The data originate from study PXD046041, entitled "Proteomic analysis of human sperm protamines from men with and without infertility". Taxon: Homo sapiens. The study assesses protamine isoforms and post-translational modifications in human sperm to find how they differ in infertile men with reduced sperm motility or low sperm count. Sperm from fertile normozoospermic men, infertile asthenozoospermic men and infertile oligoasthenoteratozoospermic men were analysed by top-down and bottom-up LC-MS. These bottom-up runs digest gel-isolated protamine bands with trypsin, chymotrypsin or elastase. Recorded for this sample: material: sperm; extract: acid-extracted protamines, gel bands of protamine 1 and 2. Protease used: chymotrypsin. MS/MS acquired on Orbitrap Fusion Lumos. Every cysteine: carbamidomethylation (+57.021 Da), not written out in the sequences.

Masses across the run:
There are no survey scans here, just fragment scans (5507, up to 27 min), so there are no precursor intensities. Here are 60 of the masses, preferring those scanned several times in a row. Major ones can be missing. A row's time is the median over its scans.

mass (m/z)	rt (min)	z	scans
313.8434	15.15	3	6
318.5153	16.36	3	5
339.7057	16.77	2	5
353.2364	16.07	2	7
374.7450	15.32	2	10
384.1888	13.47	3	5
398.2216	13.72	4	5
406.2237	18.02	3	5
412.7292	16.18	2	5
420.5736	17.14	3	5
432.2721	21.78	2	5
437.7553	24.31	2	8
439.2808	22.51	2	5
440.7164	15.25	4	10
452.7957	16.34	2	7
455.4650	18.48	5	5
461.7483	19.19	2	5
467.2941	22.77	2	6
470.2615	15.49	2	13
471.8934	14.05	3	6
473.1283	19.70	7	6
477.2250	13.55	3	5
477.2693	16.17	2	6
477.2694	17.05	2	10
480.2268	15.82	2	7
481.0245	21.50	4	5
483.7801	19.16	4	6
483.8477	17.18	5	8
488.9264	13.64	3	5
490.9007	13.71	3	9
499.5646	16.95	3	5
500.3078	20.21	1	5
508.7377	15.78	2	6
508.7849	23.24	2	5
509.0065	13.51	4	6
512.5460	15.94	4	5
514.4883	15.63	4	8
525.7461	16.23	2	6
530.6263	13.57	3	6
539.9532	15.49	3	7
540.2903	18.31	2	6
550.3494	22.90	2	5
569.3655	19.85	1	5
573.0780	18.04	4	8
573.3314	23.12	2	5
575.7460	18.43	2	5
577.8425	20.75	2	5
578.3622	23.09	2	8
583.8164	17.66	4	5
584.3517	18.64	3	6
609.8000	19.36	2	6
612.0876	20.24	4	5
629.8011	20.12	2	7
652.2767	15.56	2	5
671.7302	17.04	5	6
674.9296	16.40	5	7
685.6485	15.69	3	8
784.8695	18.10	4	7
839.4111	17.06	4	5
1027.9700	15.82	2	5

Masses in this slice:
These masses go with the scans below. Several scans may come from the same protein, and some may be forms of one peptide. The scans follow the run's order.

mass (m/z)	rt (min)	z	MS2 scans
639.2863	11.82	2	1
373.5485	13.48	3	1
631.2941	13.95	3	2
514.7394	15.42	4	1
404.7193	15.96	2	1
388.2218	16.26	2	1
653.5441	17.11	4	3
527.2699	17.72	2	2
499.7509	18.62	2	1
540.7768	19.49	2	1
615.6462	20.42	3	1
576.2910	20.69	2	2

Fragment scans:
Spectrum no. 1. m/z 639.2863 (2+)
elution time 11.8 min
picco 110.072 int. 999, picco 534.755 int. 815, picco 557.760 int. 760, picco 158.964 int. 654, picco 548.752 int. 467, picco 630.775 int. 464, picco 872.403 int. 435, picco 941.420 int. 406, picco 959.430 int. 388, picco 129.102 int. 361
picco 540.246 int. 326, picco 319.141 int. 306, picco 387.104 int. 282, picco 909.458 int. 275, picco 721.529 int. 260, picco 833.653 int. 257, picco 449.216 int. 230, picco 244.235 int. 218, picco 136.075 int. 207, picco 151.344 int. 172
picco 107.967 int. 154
Assigned peaks:
y2+ 319.141
y9++ 557.760
b3+ 449.216
b7+ 872.403
b8+ 959.430
b9++ 548.752
b8-H2O+ 941.420
precursor-NH3++ 630.775
H immonium 110.072
Y immonium 136.075
Interpretation: YERTHGQSHY
Estimated confidence: 0.99
Protein: Protamine-2 (PRM2, P04554)

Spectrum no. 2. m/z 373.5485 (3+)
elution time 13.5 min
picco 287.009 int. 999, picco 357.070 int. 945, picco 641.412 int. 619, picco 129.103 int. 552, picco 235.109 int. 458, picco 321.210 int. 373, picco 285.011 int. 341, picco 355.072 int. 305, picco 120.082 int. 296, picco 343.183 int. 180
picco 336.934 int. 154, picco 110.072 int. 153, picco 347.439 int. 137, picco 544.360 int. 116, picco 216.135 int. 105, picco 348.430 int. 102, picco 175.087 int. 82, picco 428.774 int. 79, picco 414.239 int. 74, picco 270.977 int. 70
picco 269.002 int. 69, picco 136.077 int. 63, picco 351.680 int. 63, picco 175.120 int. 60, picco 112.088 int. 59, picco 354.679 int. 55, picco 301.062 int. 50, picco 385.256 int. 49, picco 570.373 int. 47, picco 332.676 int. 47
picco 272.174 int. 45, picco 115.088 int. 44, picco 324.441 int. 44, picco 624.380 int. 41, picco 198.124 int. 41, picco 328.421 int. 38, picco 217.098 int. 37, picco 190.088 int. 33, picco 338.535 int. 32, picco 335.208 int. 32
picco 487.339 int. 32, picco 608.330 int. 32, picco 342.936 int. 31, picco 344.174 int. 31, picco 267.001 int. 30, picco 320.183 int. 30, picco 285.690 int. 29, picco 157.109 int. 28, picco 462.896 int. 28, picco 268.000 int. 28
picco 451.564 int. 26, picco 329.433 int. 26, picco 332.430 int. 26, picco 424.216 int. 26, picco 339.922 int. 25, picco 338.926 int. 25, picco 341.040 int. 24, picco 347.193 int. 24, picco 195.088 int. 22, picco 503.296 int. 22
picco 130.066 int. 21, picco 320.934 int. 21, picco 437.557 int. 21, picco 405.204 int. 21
Assigned peaks:
y4+ 487.339
y5+ 544.360
y6+ 641.412
y6++ 321.210
y7++ 385.256
y8++ 428.774
y9+++ 335.208
y6-NH3+ 624.380
a2+ 235.109
R-NH3 immonium 112.088
F immonium 120.082
Interpretation: DFSKPGIKRA
Estimated confidence: 0.99
Protein: Spermatogenesis-associated protein 32 (SPATA32, Q96LK8)

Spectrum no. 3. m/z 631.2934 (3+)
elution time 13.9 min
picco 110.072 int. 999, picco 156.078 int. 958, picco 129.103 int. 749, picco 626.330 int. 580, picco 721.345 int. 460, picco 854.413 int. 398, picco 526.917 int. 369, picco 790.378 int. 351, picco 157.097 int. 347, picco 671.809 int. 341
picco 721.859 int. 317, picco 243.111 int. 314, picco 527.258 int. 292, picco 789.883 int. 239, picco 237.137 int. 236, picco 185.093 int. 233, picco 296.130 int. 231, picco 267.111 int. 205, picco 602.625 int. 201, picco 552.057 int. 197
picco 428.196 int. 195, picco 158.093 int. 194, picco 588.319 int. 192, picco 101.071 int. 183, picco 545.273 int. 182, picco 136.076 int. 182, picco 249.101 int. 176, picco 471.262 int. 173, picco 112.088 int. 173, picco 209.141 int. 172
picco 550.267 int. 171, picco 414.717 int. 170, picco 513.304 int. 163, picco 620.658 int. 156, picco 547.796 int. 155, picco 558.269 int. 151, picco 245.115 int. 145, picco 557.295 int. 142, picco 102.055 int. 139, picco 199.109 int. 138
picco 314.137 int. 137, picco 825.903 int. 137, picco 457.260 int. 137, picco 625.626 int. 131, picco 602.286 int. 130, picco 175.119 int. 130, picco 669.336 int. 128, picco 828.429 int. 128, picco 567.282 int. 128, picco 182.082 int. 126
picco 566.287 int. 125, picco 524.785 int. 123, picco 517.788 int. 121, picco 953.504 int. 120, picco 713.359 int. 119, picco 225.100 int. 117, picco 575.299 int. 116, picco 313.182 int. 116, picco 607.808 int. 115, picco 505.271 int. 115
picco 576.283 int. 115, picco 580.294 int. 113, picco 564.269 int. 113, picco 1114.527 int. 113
Assigned peaks:
y1+ 156.078
y2+ 243.111
y4+ 428.196
y9+ 1114.527
y11++ 671.809
y12++ 721.345
y13++ 789.883
y14++ 854.413
y15+++ 602.286
b2+ 185.093
b3+ 314.137
b5+ 550.267
y2-H2O+ 225.100
b3-H2O+ 296.130
a2+ 157.097
precursor-NH3+++ 625.626
Q immonium 101.071
E immonium 102.055
H immonium 110.072
R-NH3 immonium 112.088
Y immonium 136.076
y15+++ iso1 602.625
y13++ iso1 790.378
Interpretation: SPEHVEVYERTHGQSH
Estimated confidence: 0.90
Protein: Protamine-2 (PRM2, P04554)

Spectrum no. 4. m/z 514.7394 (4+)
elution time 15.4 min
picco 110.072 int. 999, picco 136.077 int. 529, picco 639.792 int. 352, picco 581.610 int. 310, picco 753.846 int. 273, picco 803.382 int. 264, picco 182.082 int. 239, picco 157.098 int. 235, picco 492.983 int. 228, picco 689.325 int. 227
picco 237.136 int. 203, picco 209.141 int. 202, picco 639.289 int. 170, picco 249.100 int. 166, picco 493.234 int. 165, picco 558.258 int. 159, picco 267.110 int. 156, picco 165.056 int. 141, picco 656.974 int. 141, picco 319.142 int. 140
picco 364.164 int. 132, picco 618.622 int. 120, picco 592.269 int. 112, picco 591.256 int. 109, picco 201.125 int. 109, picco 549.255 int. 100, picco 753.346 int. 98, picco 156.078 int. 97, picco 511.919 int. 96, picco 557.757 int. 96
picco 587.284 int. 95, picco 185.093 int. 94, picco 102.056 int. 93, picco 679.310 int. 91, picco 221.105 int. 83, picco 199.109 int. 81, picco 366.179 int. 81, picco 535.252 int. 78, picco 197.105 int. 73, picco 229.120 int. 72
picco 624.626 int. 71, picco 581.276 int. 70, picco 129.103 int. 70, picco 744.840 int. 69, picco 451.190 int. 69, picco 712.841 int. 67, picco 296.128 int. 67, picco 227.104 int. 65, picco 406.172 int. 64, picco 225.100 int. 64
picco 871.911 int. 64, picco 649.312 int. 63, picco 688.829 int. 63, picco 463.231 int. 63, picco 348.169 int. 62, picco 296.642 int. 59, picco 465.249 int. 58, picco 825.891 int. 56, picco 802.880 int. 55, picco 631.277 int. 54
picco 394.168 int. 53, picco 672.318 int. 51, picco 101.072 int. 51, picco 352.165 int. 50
Assigned peaks:
y1+ 182.082
y2+ 319.142
y3+ 406.172
y5+ 591.256
y5++ 296.128
y8++ 493.234
y9++ 557.757
y10++ 639.289
y11++ 688.829
y12++ 753.346
y13++ 802.880
y14+++ 581.276
b2+ 185.093
b4+ 451.190
b6+ 679.310
y12-NH3++ 744.840
a2+ 157.098
int EHV-H2O 348.169
int PEH 364.164
int EHV 366.179
int PEHV 463.231
int HVEV 465.249
Q immonium 101.072
E immonium 102.056
H immonium 110.072
Y immonium 136.077
y9++ iso1 558.258
y14+++ iso1 581.610
y10++ iso1 639.792
y11++ iso1 689.325
y12++ iso1 753.846
y13++ iso1 803.382
Interpretation: SPEHVEVYERTHGQSHY picked at isotope +1
Estimated confidence: 0.99
Protein: Protamine-2 (PRM2, P04554)

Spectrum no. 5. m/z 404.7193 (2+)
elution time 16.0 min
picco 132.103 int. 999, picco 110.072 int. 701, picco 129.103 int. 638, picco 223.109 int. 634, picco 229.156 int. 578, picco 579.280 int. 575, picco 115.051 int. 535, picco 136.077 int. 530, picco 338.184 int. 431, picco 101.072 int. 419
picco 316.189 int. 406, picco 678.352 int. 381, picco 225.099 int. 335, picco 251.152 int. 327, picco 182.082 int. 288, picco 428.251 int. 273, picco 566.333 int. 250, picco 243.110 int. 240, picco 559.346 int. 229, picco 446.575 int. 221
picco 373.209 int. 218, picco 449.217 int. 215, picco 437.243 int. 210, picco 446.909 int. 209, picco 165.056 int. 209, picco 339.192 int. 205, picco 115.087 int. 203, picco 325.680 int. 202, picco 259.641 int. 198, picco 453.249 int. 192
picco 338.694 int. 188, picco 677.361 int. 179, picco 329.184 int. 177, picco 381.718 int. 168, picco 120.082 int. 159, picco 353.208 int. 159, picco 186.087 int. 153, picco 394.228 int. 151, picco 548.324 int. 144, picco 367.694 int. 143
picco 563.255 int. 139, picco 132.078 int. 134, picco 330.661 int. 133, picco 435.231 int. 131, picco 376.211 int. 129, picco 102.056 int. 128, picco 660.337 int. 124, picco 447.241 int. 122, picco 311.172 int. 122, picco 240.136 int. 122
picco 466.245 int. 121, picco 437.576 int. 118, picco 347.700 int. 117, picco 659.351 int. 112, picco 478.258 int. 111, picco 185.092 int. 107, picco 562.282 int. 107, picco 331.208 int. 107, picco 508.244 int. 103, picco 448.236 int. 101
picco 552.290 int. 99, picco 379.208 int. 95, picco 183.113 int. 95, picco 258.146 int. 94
Assigned peaks:
y1+ 132.103
y2+ 229.156
y3+ 316.189
y4+ 453.249
y5+ 566.333
y6++ 347.700
y7++ 376.211
b2+ 115.051
b3+ 243.110
y5-H2O+ 548.324
y6-NH3+ 677.361
y6-H2O++ 338.694
y7-NH3++ 367.694
b3-H2O+ 225.099
b4-H2O+ 338.184
b6-H2O+ 562.282
b7-NH3++ 330.661
int QLHS 466.245
Q immonium 101.072
H immonium 110.072
Interpretation: GGQLHSPL
Estimated confidence: 0.99
Protein: Protein FAM209A (FAM209A, Q5JX71)

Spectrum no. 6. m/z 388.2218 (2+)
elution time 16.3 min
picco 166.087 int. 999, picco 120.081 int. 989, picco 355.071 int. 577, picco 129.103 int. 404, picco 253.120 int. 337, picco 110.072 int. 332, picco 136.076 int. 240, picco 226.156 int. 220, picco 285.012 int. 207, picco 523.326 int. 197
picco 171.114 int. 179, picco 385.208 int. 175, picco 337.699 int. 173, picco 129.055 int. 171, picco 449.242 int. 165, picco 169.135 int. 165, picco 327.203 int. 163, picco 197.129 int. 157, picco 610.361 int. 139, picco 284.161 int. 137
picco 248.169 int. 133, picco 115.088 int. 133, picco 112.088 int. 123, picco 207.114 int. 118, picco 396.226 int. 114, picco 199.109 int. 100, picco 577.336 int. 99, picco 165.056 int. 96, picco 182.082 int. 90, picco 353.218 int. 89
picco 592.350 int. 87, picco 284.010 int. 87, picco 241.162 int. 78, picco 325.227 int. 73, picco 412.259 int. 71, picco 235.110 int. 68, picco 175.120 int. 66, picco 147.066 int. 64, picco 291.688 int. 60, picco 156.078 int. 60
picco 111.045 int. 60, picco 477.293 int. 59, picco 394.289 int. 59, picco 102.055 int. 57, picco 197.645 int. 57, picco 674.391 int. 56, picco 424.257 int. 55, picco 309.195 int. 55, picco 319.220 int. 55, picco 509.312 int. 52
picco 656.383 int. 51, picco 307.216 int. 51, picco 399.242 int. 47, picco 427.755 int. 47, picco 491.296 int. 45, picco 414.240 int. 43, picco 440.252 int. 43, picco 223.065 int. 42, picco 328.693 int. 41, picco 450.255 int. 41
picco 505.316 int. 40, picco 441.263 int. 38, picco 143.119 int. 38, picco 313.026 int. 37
Assigned peaks:
y1+ 166.087
y2+ 253.120
y4+ 449.242
y5+ 577.336
y6+ 674.391
y6++ 337.699
b2+ 199.109
b3+ 327.203
b4+ 424.257
b5+ 523.326
b6+ 610.361
y2-H2O+ 235.110
y6-H2O+ 656.383
y6-H2O++ 328.693
b3-H2O+ 309.195
b5-H2O+ 505.316
b6-H2O+ 592.350
a2+ 171.114
int PV-CO 169.135
int PV 197.129
int PK 226.156
int PVS 284.161
int KPV 325.227
int KPVS 412.259
int PKPVS 509.312
F immonium 120.081
Interpretation: TPKPVSF
Estimated confidence: 0.99
Protein: Cathelicidin antimicrobial peptide (CAMP, P49913)

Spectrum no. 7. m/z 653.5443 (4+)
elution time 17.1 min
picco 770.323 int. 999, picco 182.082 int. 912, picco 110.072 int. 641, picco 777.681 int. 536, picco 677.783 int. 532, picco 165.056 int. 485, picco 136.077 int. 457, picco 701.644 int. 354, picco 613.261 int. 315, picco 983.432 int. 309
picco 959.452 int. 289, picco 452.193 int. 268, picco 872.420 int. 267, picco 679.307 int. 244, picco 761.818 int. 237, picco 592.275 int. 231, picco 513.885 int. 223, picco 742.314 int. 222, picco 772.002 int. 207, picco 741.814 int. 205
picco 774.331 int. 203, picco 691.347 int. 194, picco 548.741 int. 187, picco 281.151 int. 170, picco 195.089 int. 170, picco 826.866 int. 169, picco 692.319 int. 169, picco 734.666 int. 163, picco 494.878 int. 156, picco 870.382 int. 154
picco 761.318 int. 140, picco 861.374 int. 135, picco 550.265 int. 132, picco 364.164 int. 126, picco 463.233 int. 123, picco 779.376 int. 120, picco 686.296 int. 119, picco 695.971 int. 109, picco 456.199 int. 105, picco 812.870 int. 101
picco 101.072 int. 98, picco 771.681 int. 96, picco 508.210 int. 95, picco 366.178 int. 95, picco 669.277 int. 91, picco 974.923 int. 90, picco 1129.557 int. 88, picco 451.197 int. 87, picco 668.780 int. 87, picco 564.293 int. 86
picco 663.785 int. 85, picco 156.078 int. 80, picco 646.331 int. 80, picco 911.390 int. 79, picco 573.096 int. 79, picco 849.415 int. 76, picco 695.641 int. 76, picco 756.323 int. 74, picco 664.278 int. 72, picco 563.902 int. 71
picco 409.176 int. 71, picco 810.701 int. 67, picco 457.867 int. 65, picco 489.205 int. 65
Assigned peaks:
y1+ 182.082
y2+ 281.151
y7+ 872.420
y8+ 959.452
y10+ 1129.557
b2+ 195.089
b4+ 452.193
b7+ 774.331
b8+ 911.390
b8++ 456.199
b10++ 548.741
b11++ 613.261
b11+++ 409.176
b12++ 677.783
b13++ 741.814
b13+++ 494.878
b14++ 770.323
b14+++ 513.885
b15++ 826.866
b16++ 870.382
b18++ 983.432
b19+++ 701.644
b20+++ 734.666
b21+++ 777.681
b22+++ 810.701
b7-H2O+ 756.323
b12-H2O++ 668.780
b12-NH3++ 669.277
b14-H2O++ 761.318
b14-NH3++ 761.818
b16-H2O++ 861.374
b18-NH3++ 974.923
int PEH 364.164
int EHV 366.178
int SPEH 451.197
int PEHV 463.233
int PEHVE 592.275
int PEHVEV 691.347
Q immonium 101.072
H immonium 110.072
Y immonium 136.077
b13++ iso1 742.314
Interpretation: HGQEQGHHGQEEQGLSPEHVEVY
Estimated confidence: 0.99
Protein: Protamine-2 (PRM2, P04554)

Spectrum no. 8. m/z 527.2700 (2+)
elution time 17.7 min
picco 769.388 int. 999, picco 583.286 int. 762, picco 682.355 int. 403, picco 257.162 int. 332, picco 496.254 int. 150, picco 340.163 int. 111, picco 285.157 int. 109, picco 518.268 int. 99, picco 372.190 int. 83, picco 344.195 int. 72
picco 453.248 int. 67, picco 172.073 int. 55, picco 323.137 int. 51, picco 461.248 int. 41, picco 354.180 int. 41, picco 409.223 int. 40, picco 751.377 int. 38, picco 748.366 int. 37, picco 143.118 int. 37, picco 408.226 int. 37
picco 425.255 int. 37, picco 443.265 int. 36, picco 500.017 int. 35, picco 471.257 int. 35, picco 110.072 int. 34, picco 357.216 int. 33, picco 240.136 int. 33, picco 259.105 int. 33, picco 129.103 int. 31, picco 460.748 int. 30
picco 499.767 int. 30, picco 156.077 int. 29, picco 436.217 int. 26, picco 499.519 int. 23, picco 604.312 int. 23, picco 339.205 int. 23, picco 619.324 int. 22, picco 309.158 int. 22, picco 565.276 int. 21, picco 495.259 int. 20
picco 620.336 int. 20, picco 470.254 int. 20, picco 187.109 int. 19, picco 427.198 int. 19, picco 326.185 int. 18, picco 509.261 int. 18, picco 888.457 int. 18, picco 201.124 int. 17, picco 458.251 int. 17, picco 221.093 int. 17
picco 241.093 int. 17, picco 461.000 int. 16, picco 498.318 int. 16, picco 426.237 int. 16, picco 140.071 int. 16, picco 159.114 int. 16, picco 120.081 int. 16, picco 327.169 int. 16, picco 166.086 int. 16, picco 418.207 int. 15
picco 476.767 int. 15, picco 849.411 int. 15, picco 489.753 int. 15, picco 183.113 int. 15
Assigned peaks:
y1+ 166.086
y3+ 409.223
y4+ 496.254
y5+ 583.286
y6+ 682.355
y7+ 769.388
y9++ 470.254
b3+ 172.073
b4+ 285.157
b5+ 372.190
b6+ 471.257
b10+ 888.457
y5-H2O+ 565.276
y7-H2O+ 751.377
y9-H2O++ 461.248
y10-H2O++ 489.753
b5-H2O+ 354.180
b6-H2O+ 453.248
b10-NH3++ 436.217
a4+ 257.162
a5+ 344.195
a6+ 443.265
precursor-H2O++ 518.268
int SV-CO 159.114
int LS-H2O 183.113
int SV 187.109
int LS 201.124
int GLSV 357.216
int SSSR 418.207
F immonium 120.081
Interpretation: GGGLSVSSSRF
Estimated confidence: 0.98
Protein: Keratin, type I cytoskeletal 14 (KRT14, P02533) (or a close relative), a common contaminant

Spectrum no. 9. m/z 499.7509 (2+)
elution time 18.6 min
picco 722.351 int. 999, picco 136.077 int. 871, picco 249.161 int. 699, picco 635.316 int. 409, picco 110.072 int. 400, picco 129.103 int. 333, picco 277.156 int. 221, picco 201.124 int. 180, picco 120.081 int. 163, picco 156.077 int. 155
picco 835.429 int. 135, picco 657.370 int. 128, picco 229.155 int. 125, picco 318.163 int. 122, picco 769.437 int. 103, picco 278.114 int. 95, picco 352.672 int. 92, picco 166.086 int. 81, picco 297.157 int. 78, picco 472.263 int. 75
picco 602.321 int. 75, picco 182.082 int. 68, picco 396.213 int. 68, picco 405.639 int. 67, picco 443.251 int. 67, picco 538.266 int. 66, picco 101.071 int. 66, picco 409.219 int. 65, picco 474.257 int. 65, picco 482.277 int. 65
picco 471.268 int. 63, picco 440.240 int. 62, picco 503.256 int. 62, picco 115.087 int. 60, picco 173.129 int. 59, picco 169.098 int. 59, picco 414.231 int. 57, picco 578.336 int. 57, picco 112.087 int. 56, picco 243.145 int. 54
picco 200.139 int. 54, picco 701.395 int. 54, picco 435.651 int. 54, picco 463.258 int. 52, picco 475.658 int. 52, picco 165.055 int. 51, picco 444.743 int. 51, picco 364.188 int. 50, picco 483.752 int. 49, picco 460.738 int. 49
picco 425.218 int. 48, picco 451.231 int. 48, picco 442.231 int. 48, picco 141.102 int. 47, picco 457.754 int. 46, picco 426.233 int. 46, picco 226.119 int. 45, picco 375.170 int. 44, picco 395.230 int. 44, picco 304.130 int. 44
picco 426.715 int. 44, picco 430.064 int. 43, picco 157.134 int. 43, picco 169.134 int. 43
Assigned peaks:
y1+ 166.086
y3+ 451.231
y4+ 538.266
y5+ 635.316
y5++ 318.163
y6+ 722.351
y7+ 835.429
b2+ 277.156
b3+ 364.188
y6-H2O++ 352.672
y7-H2O++ 409.219
a2+ 249.161
int LS-CO 173.129
int LS 201.124
R-NH3 immonium 112.087
F immonium 120.081
Y immonium 136.077
Interpretation: YLSPSREF
Estimated confidence: 0.99
Protein: Epididymal secretory protein E3-beta (EDDM3B, P56851) (or a close relative)

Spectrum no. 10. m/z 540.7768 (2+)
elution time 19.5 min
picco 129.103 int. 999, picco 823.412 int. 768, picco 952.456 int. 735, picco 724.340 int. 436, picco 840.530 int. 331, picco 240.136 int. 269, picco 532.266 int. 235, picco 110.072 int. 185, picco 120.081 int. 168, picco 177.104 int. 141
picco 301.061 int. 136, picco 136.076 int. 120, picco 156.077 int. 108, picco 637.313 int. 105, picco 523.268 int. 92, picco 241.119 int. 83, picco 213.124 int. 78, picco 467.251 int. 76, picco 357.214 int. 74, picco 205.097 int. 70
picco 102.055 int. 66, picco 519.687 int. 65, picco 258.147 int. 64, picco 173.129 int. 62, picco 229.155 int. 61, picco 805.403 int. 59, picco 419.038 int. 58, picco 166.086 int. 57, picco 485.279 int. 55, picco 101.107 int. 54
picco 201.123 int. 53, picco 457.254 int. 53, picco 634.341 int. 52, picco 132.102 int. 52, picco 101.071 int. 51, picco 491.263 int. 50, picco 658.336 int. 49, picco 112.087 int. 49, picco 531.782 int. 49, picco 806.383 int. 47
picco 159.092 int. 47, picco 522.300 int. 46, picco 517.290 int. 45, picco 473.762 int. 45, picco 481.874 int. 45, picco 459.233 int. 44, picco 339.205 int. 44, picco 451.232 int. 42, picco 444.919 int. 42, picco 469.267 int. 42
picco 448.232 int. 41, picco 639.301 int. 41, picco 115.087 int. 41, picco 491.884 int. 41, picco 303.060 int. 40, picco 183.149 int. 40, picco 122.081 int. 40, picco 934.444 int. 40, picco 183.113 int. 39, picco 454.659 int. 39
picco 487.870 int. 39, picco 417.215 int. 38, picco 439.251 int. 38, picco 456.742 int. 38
Assigned peaks:
y1+ 166.086
y3+ 451.232
y4+ 637.313
y5+ 724.340
y6+ 823.412
y7+ 952.456
b2+ 258.147
b3+ 357.214
y6-H2O+ 805.403
y6-NH3+ 806.383
y7-H2O+ 934.444
b2-H2O+ 240.136
b2-NH3+ 241.119
b3-H2O+ 339.205
a1+ 101.107
precursor-H2O++ 531.782
precursor-NH3++ 532.266
E immonium 102.055
R-NH3 immonium 112.087
F immonium 120.081
W immonium 159.092
Interpretation: KEVSWREF
Estimated confidence: 0.99
Protein: Epididymal secretory protein E3-beta (EDDM3B, P56851)

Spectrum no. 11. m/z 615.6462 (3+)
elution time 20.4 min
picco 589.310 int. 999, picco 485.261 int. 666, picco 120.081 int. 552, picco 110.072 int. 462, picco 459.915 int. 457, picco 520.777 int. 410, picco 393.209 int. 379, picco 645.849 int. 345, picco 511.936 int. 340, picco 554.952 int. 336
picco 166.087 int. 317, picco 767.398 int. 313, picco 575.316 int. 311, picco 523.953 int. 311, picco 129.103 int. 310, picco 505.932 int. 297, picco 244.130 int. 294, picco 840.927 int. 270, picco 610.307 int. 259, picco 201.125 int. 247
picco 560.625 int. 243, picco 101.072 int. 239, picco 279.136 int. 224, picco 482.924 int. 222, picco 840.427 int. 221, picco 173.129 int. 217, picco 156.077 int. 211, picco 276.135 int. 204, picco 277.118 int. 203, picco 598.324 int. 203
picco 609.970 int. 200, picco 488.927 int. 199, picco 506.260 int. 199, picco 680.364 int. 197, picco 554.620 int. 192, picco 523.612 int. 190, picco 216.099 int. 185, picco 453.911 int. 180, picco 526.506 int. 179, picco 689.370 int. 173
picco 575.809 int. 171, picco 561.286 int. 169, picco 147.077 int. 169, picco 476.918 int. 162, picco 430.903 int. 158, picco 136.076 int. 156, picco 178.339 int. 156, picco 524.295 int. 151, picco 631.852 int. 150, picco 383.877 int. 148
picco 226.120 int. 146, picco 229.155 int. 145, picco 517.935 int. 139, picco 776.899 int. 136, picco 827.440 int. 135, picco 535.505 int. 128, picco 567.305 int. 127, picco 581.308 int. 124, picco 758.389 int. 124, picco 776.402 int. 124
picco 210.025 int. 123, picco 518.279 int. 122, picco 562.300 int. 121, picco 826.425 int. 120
Assigned peaks:
y1+ 166.087
b8++ 485.261
b9++ 520.777
b10++ 589.310
b11++ 645.849
b12++ 689.370
b14++ 776.402
b15++ 840.427
y2-H2O+ 276.135
y2-NH3+ 277.118
b12-H2O++ 680.364
b14-H2O++ 767.398
precursor-NH3+++ 609.970
Q immonium 101.072
H immonium 110.072
F immonium 120.081
precursor-NH3+++ iso1 610.307
b14++ iso1 776.899
b15++ iso1 840.927
Interpretation: RRLLEGEDAHLSSSQF
Estimated confidence: 0.90
Protein: Keratin, type I cytoskeletal 14 (KRT14, P02533) (or a close relative), a common contaminant

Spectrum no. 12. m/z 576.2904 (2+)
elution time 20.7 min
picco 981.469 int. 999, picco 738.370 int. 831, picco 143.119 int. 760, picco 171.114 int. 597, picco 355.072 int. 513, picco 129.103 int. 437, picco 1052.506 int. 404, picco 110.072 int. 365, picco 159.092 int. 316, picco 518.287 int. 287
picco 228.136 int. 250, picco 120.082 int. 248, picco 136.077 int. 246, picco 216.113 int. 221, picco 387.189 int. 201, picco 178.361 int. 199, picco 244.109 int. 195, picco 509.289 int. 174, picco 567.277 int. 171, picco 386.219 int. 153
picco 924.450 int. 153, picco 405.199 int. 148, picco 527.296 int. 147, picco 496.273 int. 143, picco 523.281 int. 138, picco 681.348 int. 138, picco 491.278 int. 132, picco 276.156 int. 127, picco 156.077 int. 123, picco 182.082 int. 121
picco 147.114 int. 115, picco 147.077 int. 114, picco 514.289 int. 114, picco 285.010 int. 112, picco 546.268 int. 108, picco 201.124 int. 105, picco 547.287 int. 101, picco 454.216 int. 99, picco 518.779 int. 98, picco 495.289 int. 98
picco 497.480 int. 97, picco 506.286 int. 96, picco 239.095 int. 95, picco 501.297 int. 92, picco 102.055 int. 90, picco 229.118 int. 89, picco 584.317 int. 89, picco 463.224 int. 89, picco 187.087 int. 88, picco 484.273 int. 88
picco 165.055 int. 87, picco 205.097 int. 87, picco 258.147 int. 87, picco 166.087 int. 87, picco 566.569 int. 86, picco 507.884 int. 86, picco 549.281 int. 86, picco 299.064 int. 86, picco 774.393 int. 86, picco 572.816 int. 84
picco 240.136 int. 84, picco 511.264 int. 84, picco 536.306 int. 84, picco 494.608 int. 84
Assigned peaks:
y1+ 147.114
y2+ 276.156
y3+ 405.199
y4+ 518.287
y5+ 681.348
y6+ 738.370
y7+ 924.450
y8+ 981.469
y9+ 1052.506
b2+ 171.114
b3+ 228.136
y1-H2O+ 129.103
y2-H2O+ 258.147
y3-H2O+ 387.189
y7-NH3++ 454.216
a2+ 143.119
int GW-CO 216.113
int GW 244.109
int GYIE 463.224
E immonium 102.055
Y immonium 136.077
W immonium 159.092
Interpretation: VAGWGYIEEK
Estimated confidence: 0.99
Protein: Acrosin (ACR, P10323)

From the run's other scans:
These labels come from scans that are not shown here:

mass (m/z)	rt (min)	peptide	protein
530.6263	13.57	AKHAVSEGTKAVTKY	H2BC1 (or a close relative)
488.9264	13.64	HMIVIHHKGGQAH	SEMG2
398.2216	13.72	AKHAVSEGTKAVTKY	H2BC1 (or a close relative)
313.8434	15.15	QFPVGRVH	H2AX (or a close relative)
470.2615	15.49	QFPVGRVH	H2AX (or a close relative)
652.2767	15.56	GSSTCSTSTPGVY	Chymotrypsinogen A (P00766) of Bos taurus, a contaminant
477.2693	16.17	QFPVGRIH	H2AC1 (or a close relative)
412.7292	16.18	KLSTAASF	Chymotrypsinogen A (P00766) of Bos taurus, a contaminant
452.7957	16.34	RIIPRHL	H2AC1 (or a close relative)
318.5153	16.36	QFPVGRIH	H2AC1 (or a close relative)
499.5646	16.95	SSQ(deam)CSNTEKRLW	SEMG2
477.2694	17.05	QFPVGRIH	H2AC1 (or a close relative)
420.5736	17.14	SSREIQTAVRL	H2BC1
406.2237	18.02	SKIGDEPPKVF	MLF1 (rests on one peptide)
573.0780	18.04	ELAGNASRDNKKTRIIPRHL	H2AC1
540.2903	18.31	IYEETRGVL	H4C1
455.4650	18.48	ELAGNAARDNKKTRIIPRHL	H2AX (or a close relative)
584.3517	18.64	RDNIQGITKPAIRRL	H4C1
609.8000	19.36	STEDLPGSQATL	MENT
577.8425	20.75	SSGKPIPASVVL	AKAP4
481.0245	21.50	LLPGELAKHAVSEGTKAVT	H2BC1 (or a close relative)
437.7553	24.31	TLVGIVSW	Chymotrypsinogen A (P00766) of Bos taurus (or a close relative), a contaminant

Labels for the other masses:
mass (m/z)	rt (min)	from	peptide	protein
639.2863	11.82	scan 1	YERTHGQSHY	PRM2
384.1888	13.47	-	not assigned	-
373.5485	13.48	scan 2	DFSKPGIKRA	SPATA32
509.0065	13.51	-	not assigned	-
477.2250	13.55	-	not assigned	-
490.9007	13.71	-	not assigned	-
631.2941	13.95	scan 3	SPEHVEVYERTHGQSH	PRM2
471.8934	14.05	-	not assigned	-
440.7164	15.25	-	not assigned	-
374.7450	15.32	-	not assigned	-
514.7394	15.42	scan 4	SPEHVEVYERTHGQSHY picked at isotope +1	PRM2
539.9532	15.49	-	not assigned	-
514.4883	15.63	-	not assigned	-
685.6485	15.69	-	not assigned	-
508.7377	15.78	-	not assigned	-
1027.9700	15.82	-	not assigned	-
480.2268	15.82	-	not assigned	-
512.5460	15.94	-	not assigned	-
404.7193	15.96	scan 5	GGQLHSPL	FAM209A
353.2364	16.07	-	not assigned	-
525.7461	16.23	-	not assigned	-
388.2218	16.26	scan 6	TPKPVSF	CAMP
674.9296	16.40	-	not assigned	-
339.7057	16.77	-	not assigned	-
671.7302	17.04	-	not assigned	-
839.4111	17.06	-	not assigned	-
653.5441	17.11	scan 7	HGQEQGHHGQEEQGLSPEHVEVY	PRM2
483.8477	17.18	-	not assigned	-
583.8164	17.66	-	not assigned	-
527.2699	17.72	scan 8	GGGLSVSSSRF	KRT14 (or a close relative), a contaminant
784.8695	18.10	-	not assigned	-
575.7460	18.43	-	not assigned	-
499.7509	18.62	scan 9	YLSPSREF	EDDM3B (or a close relative)
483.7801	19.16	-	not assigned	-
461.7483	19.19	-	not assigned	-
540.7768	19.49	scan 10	KEVSWREF	EDDM3B
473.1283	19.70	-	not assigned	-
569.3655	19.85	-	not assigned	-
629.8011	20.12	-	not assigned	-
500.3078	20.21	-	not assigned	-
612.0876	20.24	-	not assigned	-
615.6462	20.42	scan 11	RRLLEGEDAHLSSSQF	KRT14 (or a close relative), a contaminant
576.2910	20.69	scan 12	VAGWGYIEEK	ACR
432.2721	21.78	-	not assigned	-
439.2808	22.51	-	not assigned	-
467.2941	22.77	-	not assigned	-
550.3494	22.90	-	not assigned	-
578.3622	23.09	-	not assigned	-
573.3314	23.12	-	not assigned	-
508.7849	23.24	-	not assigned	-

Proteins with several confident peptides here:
- Scans 1, 3, 4 and 7: 4 peptides of Protamine-2 (PRM2, P04554). These scans cover residues 22-53 of its 102 residues.
- Scans 8 and 11: 2 peptides of Keratin, type I cytoskeletal 14 (KRT14, P02533), a common contaminant. These scans cover residues 47-57 and 416-431 of its 472 residues.
- Scans 9 and 10: 2 peptides of Epididymal secretory protein E3-beta (EDDM3B, P56851). These scans cover residues 26-33 and 38-45 of its 147 residues. 1 of the peptides could also come from a close relative.